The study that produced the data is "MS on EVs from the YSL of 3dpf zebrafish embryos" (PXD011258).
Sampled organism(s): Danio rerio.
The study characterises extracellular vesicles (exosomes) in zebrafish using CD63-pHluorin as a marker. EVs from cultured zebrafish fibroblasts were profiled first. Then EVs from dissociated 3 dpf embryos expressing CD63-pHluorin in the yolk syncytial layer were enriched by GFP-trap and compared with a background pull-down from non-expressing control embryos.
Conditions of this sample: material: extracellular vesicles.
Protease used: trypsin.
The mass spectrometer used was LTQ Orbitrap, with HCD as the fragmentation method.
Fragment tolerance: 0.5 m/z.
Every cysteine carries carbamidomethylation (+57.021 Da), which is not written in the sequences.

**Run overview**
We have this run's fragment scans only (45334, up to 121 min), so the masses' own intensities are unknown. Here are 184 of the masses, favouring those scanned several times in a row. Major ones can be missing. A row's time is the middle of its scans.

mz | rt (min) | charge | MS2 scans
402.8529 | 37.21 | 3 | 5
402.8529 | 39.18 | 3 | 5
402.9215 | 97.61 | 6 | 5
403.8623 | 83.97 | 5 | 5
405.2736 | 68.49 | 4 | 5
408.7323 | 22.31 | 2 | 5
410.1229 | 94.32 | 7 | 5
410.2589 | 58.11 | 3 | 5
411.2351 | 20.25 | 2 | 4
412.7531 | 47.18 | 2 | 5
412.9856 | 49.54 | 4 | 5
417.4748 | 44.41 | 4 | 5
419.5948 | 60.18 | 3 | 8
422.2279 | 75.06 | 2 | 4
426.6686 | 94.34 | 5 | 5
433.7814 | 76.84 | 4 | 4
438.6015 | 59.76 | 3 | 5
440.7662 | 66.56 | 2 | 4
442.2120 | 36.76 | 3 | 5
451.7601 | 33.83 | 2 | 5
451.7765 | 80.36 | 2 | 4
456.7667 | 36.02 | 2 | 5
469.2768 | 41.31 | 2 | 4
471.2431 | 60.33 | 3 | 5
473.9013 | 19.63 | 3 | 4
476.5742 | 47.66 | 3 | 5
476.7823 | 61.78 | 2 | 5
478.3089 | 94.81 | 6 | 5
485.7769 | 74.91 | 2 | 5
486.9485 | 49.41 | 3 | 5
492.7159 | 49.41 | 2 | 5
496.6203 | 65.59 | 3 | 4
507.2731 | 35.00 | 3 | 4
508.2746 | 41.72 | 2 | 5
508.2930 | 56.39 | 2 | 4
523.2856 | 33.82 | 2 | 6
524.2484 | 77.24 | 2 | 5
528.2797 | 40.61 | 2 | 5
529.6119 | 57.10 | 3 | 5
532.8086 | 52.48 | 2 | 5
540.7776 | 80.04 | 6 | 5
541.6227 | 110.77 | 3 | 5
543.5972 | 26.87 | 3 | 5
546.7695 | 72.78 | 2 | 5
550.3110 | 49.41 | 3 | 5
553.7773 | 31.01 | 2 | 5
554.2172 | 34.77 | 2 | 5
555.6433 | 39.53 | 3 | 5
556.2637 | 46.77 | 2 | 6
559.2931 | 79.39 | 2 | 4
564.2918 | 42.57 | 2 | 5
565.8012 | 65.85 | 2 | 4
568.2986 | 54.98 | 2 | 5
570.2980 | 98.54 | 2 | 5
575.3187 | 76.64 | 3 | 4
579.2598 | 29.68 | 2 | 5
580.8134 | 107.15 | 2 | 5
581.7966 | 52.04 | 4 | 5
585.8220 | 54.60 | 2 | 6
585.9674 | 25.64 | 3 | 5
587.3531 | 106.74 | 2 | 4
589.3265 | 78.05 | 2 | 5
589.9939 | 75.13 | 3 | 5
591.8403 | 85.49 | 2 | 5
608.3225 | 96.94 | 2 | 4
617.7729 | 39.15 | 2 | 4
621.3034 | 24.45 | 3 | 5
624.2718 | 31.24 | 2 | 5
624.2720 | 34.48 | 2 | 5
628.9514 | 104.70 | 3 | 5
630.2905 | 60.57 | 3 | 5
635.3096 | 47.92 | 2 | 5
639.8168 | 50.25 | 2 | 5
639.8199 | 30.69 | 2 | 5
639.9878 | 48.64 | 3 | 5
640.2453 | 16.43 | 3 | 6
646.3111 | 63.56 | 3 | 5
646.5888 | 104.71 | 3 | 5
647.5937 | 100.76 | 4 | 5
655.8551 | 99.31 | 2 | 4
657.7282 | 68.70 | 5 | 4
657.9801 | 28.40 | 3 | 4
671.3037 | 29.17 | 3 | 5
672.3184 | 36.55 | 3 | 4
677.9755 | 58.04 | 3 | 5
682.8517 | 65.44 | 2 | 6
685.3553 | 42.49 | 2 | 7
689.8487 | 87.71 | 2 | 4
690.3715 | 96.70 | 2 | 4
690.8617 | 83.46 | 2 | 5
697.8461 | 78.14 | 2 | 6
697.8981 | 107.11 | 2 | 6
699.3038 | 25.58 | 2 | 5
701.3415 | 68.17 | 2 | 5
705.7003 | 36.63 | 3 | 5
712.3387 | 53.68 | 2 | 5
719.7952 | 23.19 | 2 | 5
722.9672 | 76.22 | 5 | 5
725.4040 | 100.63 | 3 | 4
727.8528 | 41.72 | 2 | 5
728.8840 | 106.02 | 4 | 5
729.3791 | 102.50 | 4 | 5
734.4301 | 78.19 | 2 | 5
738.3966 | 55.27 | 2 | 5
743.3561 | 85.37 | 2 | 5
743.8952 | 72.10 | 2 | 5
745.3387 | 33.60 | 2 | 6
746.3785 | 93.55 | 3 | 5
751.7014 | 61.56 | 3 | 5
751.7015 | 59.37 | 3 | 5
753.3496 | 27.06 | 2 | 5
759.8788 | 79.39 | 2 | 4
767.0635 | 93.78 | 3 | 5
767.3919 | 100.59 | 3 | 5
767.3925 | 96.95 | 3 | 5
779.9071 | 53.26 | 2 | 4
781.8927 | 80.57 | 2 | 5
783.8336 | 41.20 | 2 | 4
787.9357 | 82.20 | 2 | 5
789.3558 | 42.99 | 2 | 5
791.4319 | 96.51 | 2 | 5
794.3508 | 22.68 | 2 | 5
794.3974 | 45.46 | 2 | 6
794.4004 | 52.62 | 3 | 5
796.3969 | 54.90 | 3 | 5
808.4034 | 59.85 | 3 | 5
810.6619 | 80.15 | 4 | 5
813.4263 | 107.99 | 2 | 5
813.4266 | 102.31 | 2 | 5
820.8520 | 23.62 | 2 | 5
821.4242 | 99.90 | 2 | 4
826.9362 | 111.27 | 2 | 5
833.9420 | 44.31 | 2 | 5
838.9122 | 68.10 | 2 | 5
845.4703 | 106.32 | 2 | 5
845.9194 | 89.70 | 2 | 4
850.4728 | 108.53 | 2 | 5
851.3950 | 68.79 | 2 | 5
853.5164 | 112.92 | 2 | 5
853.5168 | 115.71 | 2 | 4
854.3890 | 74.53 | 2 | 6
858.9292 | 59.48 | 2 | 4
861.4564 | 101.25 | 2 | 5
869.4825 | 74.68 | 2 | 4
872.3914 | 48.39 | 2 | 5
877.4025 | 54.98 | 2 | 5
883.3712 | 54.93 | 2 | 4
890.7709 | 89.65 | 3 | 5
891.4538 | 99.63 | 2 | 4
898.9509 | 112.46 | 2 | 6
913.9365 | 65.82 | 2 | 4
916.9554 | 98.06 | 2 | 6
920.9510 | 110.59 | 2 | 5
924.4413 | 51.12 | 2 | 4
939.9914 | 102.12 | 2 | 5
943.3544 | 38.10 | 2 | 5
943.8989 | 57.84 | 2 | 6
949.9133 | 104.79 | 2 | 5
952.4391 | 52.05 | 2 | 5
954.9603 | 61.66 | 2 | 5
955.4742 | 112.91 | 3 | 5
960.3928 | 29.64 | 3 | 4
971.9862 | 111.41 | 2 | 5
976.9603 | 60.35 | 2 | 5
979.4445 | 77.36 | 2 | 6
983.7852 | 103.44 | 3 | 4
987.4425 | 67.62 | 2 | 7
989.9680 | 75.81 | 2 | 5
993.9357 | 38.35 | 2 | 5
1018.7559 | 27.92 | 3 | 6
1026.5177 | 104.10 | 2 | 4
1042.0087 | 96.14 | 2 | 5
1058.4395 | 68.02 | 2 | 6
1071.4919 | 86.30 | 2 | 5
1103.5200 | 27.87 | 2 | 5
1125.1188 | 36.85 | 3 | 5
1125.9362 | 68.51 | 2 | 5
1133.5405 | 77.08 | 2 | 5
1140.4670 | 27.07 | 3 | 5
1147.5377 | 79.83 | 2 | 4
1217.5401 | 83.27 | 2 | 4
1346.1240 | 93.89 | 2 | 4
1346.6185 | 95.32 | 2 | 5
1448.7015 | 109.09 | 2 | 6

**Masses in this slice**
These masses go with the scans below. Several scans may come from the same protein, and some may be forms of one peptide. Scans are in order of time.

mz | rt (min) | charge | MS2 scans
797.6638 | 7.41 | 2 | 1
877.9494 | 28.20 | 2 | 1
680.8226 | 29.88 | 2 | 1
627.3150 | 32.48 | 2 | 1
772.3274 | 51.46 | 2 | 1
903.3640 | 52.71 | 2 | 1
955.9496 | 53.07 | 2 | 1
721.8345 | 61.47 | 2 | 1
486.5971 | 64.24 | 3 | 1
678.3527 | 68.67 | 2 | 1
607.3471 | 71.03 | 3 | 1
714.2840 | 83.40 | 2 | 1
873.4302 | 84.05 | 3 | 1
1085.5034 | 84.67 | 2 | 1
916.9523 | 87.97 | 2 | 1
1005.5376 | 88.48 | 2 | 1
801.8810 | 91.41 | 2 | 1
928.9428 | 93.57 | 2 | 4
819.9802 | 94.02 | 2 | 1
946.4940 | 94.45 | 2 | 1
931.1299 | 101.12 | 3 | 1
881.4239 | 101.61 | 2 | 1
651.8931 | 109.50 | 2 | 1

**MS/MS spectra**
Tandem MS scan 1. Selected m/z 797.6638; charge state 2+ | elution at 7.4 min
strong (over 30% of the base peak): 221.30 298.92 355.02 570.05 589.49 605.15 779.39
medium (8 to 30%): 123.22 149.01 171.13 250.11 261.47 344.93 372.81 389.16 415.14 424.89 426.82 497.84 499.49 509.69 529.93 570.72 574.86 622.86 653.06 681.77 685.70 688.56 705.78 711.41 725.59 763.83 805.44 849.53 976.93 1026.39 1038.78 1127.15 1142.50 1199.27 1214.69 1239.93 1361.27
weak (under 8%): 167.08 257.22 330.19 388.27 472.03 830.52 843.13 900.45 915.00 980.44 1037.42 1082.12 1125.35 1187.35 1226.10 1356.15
First choice: none found

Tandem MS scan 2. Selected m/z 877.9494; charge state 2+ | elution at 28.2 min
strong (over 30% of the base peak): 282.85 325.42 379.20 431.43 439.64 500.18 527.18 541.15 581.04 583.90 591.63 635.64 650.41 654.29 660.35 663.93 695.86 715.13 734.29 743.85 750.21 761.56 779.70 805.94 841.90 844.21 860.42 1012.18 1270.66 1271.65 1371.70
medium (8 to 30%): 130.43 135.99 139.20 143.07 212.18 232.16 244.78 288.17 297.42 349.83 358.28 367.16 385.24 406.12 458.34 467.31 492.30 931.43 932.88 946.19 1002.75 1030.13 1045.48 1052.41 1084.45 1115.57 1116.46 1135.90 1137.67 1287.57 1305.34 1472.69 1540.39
First choice: NPATTPGATTTAQPTPTK
P(correct): 0.90
Other possibilities: n/a
Source protein: Vitronectin a (vtna, Q502F1)
Annotated peaks: 212.18 b2; 367.16 b4-NH3; 467.31 b5-H2O; 1045.48 y10; 1084.45 b12; 1270.66 y13; 1271.65 y13 13C; 1371.70 y14; 1472.69 y15

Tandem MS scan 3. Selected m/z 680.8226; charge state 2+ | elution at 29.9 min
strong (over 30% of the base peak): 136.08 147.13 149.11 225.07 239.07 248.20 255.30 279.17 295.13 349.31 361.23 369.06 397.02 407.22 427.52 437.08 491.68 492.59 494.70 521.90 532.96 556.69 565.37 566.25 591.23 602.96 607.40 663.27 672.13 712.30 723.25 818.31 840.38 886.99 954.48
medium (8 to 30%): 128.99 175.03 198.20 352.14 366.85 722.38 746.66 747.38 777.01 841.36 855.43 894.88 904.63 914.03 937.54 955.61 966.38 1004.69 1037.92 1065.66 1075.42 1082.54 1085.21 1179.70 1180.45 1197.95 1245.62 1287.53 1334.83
First choice: YDQNQSTYITK
P(correct): 0.99
Other possibilities: n/a
Source protein: Poly(A)-specific ribonuclease PARN (parn, Q7ZU92)
Annotated peaks: 147.13 y1; 248.20 y2; 279.17 b2; 361.23 y3; 407.22 b3; 672.13 parent-H2O++; 712.30 y6; 840.38 y7; 937.54 y8-NH3; 954.48 y8; 955.61 y8 13C; 1082.54 y9

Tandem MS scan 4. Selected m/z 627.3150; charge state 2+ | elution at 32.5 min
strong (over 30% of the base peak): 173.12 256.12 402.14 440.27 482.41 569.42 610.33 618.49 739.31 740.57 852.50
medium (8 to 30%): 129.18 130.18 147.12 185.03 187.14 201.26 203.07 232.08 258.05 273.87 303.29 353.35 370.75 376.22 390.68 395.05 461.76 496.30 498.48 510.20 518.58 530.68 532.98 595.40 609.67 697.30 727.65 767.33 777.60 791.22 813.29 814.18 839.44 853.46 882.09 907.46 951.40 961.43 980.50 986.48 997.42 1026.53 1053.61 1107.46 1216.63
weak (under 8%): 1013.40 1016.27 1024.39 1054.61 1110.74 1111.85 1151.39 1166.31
First choice: DSAQIEGLHAGR
P(correct): 0.99
Other possibilities: n/a
Source protein: Uncharacterized protein tnxbb (tnxbb, A0AC58I1G8)
Annotated peaks: 185.03 b2-H2O; 203.07 b2; 232.08 y2; 256.12 b3-H2O; 303.29 y3; 402.14 b4; 440.27 y4; 610.33 y6; 618.49 parent-H2O++; 739.31 y7; 852.50 y8; 853.46 y8 13C; 951.40 b9; 980.50 y9

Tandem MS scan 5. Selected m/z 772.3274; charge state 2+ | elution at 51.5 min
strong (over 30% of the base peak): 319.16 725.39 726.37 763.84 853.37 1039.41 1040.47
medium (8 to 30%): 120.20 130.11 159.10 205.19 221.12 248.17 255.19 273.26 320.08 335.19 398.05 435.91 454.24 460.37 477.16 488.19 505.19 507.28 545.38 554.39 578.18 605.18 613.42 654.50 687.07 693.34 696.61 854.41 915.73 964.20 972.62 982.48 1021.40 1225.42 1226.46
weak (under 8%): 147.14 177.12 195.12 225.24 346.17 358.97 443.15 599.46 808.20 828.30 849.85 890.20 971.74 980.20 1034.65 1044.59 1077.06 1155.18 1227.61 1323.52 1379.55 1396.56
First choice: FGNWGECDAATSTK
P(correct): 0.99
Other possibilities: n/a
Source protein: Midkine (mdka, Q9W767)
Annotated peaks: 130.11 y1-NH3; 147.14 y1; 159.10 imm W; 177.12 a2; 205.19 b2; 248.17 y2; 319.16 b3; 335.19 y3; 477.16 a4; 488.19 b4-NH3; 505.19 b4; 507.28 y5; 578.18 y6; 613.42 y11++; 693.34 y7; 853.37 y8; 854.41 y8 13C; 982.48 y9; 1021.40 y10-H2O; 1039.41 y10; 1040.47 y10 13C; 1225.42 y11; 1226.46 y11 13C; 1396.56 y13

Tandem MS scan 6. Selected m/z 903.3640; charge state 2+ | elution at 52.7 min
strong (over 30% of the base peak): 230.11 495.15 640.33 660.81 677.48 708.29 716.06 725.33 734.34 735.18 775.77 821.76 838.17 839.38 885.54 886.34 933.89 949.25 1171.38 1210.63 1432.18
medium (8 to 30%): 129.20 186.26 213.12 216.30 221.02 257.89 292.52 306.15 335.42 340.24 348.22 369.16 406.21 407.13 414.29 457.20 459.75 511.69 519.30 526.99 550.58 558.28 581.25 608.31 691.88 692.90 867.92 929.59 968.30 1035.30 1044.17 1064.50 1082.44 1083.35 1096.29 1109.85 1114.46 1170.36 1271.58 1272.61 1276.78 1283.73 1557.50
First choice: TFGTQTSNDDMICCR
P(correct): 0.90
Other possibilities: n/a
Source protein: Ryanodine receptor 3 isoform X1 (ryr3, A0A8M3ALN1)
Annotated peaks: 221.02 a2; 306.15 b3; 495.15 y3; 608.31 y4; 1083.35 y8; 1170.36 y9; 1271.58 y10; 1272.61 y10 13C; 1557.50 y13

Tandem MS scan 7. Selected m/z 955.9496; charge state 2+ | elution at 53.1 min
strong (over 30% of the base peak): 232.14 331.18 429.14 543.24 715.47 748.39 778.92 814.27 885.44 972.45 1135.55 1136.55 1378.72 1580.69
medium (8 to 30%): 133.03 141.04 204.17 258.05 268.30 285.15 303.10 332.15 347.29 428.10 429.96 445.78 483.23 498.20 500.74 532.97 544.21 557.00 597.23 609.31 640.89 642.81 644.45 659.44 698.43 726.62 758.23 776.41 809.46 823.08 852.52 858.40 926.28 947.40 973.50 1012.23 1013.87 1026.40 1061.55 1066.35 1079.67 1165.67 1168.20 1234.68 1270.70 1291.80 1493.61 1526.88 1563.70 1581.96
First choice: CAVSDSGVYSAVATNPQGK
P(correct): 0.99
Other possibilities: n/a
Source protein: Myomesin 2a (myom2a, E7EYE1)
Annotated peaks: 133.03 a1; 204.17 y2; 232.14 b2; 303.10 a3; 331.18 b3; 332.15 y3; 429.14 y4; 429.96 y4 13C; 543.24 y5; 544.21 y5 13C; 644.45 y6; 698.43 y7-NH3; 715.47 y7; 748.39 a8; 758.23 b8-H2O; 776.41 b8; 814.27 y8; 885.44 y9; 972.45 y10; 1026.40 b10; 1135.55 y11; 1136.55 y11 13C; 1234.68 y12; 1378.72 y14; 1493.61 y15; 1563.70 y16-NH3; 1580.69 y16

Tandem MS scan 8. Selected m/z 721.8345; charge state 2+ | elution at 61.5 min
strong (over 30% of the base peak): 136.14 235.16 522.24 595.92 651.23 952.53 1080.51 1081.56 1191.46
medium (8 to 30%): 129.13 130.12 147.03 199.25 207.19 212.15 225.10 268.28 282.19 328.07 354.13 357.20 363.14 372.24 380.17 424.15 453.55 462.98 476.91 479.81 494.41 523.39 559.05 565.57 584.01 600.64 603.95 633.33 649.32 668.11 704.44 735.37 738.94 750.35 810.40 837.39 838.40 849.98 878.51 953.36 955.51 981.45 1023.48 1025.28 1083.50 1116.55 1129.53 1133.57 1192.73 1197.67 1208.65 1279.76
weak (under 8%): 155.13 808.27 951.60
First choice: YAQGADSVEPMFK
P(correct): 0.99
Other possibilities: n/a
Source protein: a variant or close relative of Protein argonaute-1 (ago1, A0A8M2B4V2)
Annotated peaks: 129.13 y1-H2O; 147.03 y1; 207.19 a2; 235.16 b2; 363.14 b3; 476.91 y8++; 522.24 y4; 523.39 y4 13C; 595.92 y11-H2O++; 633.33 y5-H2O; 651.23 y5; 750.35 y6; 837.39 y7; 952.53 y8; 953.36 y8 13C; 1023.48 y9; 1080.51 y10; 1081.56 y10 13C; 1208.65 y11; 1279.76 y12

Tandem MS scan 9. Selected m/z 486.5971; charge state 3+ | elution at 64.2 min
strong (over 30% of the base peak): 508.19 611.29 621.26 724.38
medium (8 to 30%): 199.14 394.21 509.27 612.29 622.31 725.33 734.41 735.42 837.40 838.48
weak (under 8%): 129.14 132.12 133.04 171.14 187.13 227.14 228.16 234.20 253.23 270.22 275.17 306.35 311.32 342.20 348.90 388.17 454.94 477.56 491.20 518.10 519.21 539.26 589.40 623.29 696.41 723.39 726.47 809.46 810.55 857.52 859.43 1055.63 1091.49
First choice: IRPEDIIINCSK
P(correct): 0.99
Other possibilities: n/a
Source protein: DNA topoisomerase I (top1a, Q1ED17)
Annotated peaks: 129.14 y1-H2O; 234.20 y2; 253.23 b2-NH3; 270.22 b2; 306.35 b5++; 311.32 y5++; 394.21 y3; 491.20 y4-NH3; 508.19 y4; 509.27 y4 13C; 611.29 b5; 612.29 b5 13C; 621.26 y5; 622.31 y5 13C; 724.38 b6; 725.33 b6 13C; 734.41 y6; 735.42 y6 13C; 837.40 b7; 838.48 b7 13C; 1091.49 y9

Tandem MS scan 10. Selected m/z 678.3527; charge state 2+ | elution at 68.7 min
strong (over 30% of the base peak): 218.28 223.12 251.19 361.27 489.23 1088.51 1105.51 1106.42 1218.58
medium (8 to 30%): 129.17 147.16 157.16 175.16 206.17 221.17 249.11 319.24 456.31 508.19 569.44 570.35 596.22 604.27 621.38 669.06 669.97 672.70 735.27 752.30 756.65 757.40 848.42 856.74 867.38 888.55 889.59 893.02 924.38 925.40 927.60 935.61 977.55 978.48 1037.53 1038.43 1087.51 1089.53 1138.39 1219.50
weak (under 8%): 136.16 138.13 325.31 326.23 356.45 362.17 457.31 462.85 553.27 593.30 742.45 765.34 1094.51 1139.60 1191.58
First choice: HLQELMDGLTAK
P(correct): 0.99
Other possibilities: n/a
Source protein: DNA topoisomerase I (top1a, Q1ED17)
Annotated peaks: 129.17 y1-H2O; 147.16 y1; 218.28 y2; 223.12 a2; 251.19 b2; 319.24 y3; 361.27 b3-H2O; 462.85 b8++; 489.23 y5; 508.19 b4; 553.27 y10++; 593.30 a5; 604.27 y6 or b5-NH3; 621.38 b5; 735.27 y7; 752.30 b6; 848.42 y8; 867.38 b7; 924.38 b8; 925.40 b8 13C; 977.55 y9; 978.48 y9 13C; 1037.53 b9; 1038.43 b9 13C; 1087.51 y10-H2O; 1088.51 y10-NH3; 1089.53 y10-NH3 13C; 1105.51 y10; 1106.42 y10 13C; 1138.39 b10; 1191.58 b11-H2O; 1218.58 y11; 1219.50 y11 13C

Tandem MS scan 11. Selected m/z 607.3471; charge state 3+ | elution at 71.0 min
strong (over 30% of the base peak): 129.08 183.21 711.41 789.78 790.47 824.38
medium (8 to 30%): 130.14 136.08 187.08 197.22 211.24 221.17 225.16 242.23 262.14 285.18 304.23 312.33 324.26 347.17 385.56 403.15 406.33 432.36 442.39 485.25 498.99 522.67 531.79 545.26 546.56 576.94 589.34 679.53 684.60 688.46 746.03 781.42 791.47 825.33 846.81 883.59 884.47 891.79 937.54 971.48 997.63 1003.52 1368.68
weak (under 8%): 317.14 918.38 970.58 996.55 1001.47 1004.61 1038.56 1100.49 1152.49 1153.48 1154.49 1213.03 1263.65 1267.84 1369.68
First choice: KIPLTDNTLIEQHLGK
P(correct): 0.99
Other possibilities: n/a
Source protein: Ribosomal protein L7-like 1 (rpl7l1, Q6PFJ0)
Annotated peaks: 129.08 y1-H2O; 187.08 y2-NH3; 225.16 b2-NH3; 242.23 b2; 317.14 y3; 442.39 b8++; 498.99 b9++; 546.56 b10-H2O++; 576.94 y10++; 711.41 y6; 789.78 y14++; 824.38 y7; 825.33 y7 13C; 846.81 y15++; 883.59 b8; 937.54 y8; 996.55 b9; 1038.56 y9; 1152.49 y10; 1153.48 y10 13C; 1267.84 y11; 1368.68 y12; 1369.68 y12 13C

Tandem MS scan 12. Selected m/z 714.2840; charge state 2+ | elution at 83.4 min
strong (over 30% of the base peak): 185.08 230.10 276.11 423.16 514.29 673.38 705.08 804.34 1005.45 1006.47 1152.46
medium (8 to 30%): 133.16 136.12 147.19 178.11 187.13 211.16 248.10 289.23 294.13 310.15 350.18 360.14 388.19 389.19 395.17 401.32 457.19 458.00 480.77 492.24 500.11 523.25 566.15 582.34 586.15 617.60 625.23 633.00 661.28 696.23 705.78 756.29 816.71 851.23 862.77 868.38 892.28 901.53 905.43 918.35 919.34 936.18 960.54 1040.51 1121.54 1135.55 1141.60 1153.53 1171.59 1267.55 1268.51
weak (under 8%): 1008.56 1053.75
First choice: CDFSNMSEYFK
P(correct): 0.99
Other possibilities: n/a
Source protein: DNA topoisomerase I (top1a, Q1ED17)
Annotated peaks: 133.16 a1; 136.12 imm Y; 147.19 y1; 248.10 a2; 276.11 b2; 294.13 y2; 395.17 a3; 423.16 b3; 457.19 y3; 492.24 b4-H2O; 586.15 y4; 673.38 y5; 705.08 parent-H2O++; 804.34 y6; 918.35 y7; 919.34 y7 13C; 1005.45 y8; 1006.47 y8 13C; 1152.46 y9; 1153.53 y9 13C; 1267.55 y10; 1268.51 y10 13C

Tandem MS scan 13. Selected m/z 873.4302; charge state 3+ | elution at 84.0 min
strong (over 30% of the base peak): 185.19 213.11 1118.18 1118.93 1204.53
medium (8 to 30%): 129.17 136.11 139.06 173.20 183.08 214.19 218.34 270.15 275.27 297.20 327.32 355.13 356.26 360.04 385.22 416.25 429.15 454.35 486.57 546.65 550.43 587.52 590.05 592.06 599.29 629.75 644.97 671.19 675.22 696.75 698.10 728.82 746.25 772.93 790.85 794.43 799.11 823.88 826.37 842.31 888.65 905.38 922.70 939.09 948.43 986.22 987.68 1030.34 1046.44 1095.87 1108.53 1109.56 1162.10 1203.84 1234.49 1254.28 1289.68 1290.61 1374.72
First choice: IVGDPFDLNTEQGPQVNEDQFKK
P(correct): 0.90
Other possibilities: n/a
Source protein: aldehyde dehydrogenase (NAD(+)) (aldh2.2, Q6TH48)
Annotated peaks: 185.19 a2; 213.11 b2; 270.15 b3; 275.27 y2; 385.22 b4; 550.43 y4; 794.43 y6; 1203.84 y21++; 1289.68 y11

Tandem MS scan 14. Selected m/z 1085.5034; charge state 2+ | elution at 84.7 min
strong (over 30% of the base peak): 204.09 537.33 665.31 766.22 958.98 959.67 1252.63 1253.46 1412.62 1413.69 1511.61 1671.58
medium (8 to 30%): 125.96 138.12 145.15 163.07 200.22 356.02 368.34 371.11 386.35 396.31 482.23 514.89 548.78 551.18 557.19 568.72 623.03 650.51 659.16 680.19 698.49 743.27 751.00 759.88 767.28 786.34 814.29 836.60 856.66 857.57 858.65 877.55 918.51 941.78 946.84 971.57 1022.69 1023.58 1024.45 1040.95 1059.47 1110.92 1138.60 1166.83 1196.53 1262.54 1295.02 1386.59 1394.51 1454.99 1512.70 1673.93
First choice: GITNLCVCGGDGSLTGANTFR
P(correct): 0.99
Other possibilities: n/a
Source protein: ATP-dependent 6-phosphofructokinase (pfklb, A0A0R4ID68)
Annotated peaks: 368.34 b4-H2O; 386.35 b4; 482.23 b5-NH3; 537.33 y4; 659.16 b6; 665.31 y6; 766.22 y7; 836.60 y16++; 918.51 b8; 1023.58 y10; 1138.60 y11; 1252.63 y13; 1253.46 y13 13C; 1386.59 b14-H2O; 1394.51 y14-H2O; 1412.62 y14; 1413.69 y14 13C; 1511.61 y15; 1512.70 y15 13C; 1671.58 y16

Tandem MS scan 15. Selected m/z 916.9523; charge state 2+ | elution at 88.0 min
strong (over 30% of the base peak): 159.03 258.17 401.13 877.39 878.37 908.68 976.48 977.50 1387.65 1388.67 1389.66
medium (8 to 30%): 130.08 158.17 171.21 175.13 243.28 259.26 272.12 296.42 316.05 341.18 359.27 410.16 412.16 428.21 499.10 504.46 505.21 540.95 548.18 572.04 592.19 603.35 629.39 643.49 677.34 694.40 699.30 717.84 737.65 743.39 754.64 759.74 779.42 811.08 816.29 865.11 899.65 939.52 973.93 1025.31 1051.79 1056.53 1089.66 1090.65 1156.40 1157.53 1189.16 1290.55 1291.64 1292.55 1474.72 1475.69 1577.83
First choice: WATSPNSLVSLNEVCR
P(correct): 0.99
Other possibilities: n/a
Source protein: Synaptophysin-like protein 2b isoform X1 (sypl2b, A0A8M6Z851)
Annotated peaks: 158.17 y1-NH3; 175.13 y1; 258.17 b2; 341.18 b3-H2O; 359.27 b3; 428.21 b4-H2O; 629.39 a6; 677.34 y5; 694.40 y12++; 877.39 y7; 939.52 b9-NH3; 976.48 y8; 977.50 y8 13C; 1089.66 y9; 1090.65 y9 13C; 1156.40 b11; 1290.55 y11; 1291.64 y11 13C; 1387.65 y12; 1474.72 y13; 1475.69 y13 13C

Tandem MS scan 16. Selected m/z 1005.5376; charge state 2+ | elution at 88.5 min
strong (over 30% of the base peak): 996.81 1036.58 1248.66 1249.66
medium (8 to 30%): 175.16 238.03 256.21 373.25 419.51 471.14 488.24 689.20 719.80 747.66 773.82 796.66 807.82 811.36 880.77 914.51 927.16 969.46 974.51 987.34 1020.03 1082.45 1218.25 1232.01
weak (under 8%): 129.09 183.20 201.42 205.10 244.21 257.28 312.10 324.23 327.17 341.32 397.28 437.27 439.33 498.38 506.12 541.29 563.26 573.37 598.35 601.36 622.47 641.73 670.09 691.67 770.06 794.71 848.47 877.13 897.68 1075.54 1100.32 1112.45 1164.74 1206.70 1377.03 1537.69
First choice: (ac)-VNYSQKPDGPAPIIDVVR
P(correct): 0.85
Other possibilities: other (confidence 0.15)
Source protein: Large ribosomal subunit protein uL15 (rpl27a, Q6P2M0)
Annotated peaks: 175.16 y1; 238.03 b2-H2O; 256.21 b2 or y2-H2O; 373.25 y3; 488.24 y4 or b4-H2O; 506.12 b4; 601.36 y5; 689.20 y13++; 796.66 y15++; 811.36 y7; 974.51 b8; 996.81 parent-H2O++; 1036.58 y10; 1248.66 y12; 1249.66 y12 13C

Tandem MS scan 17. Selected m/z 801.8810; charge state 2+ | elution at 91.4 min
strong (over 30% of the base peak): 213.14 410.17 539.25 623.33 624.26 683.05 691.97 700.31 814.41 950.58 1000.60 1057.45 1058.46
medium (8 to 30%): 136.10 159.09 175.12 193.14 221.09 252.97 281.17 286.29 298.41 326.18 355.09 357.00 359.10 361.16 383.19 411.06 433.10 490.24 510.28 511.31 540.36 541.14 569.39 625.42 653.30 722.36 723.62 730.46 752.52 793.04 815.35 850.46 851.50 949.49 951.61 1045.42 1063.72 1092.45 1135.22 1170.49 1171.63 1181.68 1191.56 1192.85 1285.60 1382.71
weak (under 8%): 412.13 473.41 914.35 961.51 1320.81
First choice: GYPDIGWNPIEGER
P(correct): 0.99
Other possibilities: n/a
Source protein: Ryanodine receptor 3 isoform X1 (ryr3, A0A8M3ALN1)
Annotated peaks: 136.10 imm Y; 159.09 imm W; 175.12 y1; 193.14 a2; 221.09 b2; 361.16 y3; 433.10 b4; 473.41 y4-NH3; 490.24 y4; 691.97 y12++; 700.31 y6; 793.04 parent-H2O++; 814.41 y7; 815.35 y7 13C; 1000.60 y8; 1057.45 y9; 1058.46 y9 13C; 1170.49 y10; 1171.63 y10 13C; 1285.60 y11; 1382.71 y12

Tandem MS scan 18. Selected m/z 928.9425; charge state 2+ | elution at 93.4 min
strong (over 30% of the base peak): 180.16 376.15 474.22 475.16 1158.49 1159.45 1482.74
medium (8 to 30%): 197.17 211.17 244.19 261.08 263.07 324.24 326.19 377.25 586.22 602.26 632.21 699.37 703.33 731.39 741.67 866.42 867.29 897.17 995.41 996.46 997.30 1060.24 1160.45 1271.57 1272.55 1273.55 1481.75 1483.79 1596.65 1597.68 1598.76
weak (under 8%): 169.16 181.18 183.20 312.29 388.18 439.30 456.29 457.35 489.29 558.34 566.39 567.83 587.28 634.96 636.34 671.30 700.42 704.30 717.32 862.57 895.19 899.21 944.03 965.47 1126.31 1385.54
First choice: no reliable match

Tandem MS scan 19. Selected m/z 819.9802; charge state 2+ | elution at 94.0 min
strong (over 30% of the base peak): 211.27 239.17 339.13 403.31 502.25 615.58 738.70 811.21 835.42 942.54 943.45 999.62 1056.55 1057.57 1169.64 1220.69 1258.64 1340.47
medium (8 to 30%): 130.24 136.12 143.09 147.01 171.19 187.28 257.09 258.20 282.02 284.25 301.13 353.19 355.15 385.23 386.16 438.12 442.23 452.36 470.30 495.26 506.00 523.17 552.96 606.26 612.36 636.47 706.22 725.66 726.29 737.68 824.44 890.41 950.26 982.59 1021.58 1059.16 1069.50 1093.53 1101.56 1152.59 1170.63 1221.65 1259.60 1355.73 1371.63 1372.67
First choice: LGISVLNGGNVLVQQK
P(correct): 0.99
Other possibilities: n/a
Source protein: Ryanodine receptor 3 isoform X1 (ryr3, A0A8M3ALN1)
Annotated peaks: 143.09 a2; 147.01 y1; 171.19 b2; 257.09 y2-H2O; 258.20 y2-NH3; 284.25 b3; 353.19 b4-H2O; 385.23 y3-H2O; 403.31 y3; 442.23 a5; 452.36 b5-H2O; 470.30 b5; 502.25 y4; 811.21 parent-H2O++; 942.54 y9; 1056.55 y10; 1057.57 y10 13C; 1152.59 y11-NH3; 1169.64 y11; 1170.63 y11 13C; 1355.73 y13

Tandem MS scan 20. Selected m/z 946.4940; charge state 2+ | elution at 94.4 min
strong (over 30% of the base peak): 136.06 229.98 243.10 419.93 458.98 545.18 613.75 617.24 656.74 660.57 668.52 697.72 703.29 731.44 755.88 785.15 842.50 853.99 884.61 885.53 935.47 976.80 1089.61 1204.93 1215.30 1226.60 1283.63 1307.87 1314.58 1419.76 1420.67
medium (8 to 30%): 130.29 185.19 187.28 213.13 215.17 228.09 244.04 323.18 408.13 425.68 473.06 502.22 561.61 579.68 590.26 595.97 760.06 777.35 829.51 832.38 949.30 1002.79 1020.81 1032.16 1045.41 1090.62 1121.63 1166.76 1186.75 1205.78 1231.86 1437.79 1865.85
First choice: no reliable match

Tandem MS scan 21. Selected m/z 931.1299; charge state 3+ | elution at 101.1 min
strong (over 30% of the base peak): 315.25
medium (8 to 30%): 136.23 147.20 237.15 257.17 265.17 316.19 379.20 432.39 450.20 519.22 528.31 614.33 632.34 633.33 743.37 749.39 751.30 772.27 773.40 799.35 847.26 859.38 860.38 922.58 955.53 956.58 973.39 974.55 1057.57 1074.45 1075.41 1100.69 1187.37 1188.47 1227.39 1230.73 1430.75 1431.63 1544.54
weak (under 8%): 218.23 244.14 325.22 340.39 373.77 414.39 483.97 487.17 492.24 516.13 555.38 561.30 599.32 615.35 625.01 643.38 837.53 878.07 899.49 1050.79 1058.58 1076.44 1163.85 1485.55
First choice: TYNASITLQQQLNELTNSEDNVPAK
P(correct): 0.99
Other possibilities: n/a
Source protein: DNA topoisomerase I (top1a, Q1ED17)
Annotated peaks: 147.20 y1; 218.23 y2; 237.15 a2; 265.17 b2; 315.25 y3; 379.20 b3; 414.39 y4; 450.20 b4; 487.17 y9++; 519.22 b5-H2O; 528.31 y5; 632.34 b6-H2O; 643.38 y6; 751.30 b7; 772.27 y7 or y14++; 859.38 y8; 955.53 y17-H2O++ or y9-H2O; 973.39 y9; 974.55 y9 13C; 1074.45 y10; 1430.75 y13

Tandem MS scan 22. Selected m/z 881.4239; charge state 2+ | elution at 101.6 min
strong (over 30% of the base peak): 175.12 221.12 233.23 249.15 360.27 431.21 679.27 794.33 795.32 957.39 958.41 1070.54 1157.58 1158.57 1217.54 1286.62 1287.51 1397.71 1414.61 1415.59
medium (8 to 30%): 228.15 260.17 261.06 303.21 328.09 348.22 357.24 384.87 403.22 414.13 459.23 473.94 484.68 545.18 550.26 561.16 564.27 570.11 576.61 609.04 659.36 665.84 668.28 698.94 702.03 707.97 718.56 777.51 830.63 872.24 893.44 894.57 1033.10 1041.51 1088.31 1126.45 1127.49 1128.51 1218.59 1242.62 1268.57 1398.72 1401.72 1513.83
First choice: TFVQESIYDEFVER
P(correct): 0.99
Other possibilities: n/a
Source protein: aldehyde dehydrogenase (NAD(+)) (aldh2.2, Q6TH48)
Annotated peaks: 175.12 y1; 221.12 a2; 249.15 b2; 348.22 b3; 403.22 y3; 459.23 b4-NH3; 550.26 y4; 679.27 y5; 698.94 y11-H2O++; 707.97 y11++; 794.33 y6; 795.32 y6 13C; 872.24 parent-H2O++; 957.39 y7; 958.41 y7 13C; 1070.54 y8; 1157.58 y9; 1158.57 y9 13C; 1268.57 y10-H2O; 1286.62 y10; 1287.51 y10 13C; 1414.61 y11; 1415.59 y11 13C; 1513.83 y12

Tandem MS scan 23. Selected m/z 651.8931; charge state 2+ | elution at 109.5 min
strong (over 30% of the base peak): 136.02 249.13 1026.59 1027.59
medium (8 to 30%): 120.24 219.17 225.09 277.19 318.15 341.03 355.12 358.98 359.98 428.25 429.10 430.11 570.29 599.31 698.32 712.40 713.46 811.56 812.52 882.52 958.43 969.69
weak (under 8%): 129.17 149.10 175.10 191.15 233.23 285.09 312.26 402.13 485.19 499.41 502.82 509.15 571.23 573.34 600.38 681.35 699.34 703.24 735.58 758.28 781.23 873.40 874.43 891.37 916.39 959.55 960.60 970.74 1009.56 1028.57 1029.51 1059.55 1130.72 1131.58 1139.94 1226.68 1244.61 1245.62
First choice: YIGSAVLPLLTR
P(correct): 0.99
Other possibilities: n/a
Source protein: Ryanodine receptor 3 isoform X1 (ryr3, A0A8M3ALN1)
Annotated peaks: 175.10 y1; 249.13 a2; 277.19 b2; 570.29 y11++; 573.34 b6-H2O; 599.31 y5; 600.38 y5 13C; 712.40 y6; 713.46 y6 13C; 811.56 y7; 812.52 y7 13C; 882.52 y8; 969.69 y9; 970.74 y9 13C; 1026.59 y10

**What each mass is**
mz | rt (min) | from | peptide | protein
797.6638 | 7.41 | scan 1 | not assigned | -
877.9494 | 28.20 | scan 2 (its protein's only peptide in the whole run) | NPATTPGATTTAQPTPTK | vtna (rests on one peptide)
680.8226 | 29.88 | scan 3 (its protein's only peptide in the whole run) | YDQNQSTYITK | parn (rests on one peptide)
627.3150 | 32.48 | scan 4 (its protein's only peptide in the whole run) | DSAQIEGLHAGR | tnxbb (rests on one peptide)
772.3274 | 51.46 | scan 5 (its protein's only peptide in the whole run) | FGNWGECDAATSTK | mdka (rests on one peptide)
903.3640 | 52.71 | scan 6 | TFGTQTSNDDMICCR | ryr3
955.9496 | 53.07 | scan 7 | CAVSDSGVYSAVATNPQGK | myom2a
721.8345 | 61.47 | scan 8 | YAQGADSVEPMFK | a variant or close relative of ago1
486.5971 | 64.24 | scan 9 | IRPEDIIINCSK | top1a
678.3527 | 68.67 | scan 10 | HLQELMDGLTAK | top1a
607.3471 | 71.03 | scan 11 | KIPLTDNTLIEQHLGK | rpl7l1
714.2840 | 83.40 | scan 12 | CDFSNMSEYFK | top1a
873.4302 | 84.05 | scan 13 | IVGDPFDLNTEQGPQVNEDQFKK | aldh2.2
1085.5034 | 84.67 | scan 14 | GITNLCVCGGDGSLTGANTFR | pfklb
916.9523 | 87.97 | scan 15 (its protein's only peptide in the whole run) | WATSPNSLVSLNEVCR | sypl2b (rests on one peptide)
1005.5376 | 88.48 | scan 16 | (ac)-VNYSQKPDGPAPIIDVVR | rpl27a
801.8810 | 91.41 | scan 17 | GYPDIGWNPIEGER | ryr3
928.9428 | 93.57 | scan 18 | not assigned | -
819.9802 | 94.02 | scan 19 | LGISVLNGGNVLVQQK | ryr3
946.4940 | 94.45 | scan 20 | not assigned | -
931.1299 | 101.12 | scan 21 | TYNASITLQQQLNELTNSEDNVPAK | top1a
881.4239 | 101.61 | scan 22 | TFVQESIYDEFVER | aldh2.2
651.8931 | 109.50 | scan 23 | YIGSAVLPLLTR | ryr3

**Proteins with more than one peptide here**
- Scans 6, 17, 19 and 23: 4 peptides of Ryanodine receptor 3 isoform X1 (ryr3, A0A8M3ALN1). These scans cover residues 1277-1291, 2193-2206, 2426-2437 and 3658-3673 of its 4863 residues.
- Scans 9, 10, 12 and 21: 4 peptides of DNA topoisomerase I (top1a, Q1ED17). These scans cover residues 293-303, 370-381, 569-580 and 584-608 of its 758 residues.
- Scans 13 and 22: 2 peptides of aldehyde dehydrogenase (NAD(+)) (aldh2.2, Q6TH48). These scans cover residues 324-337 and 346-368 of its 516 residues.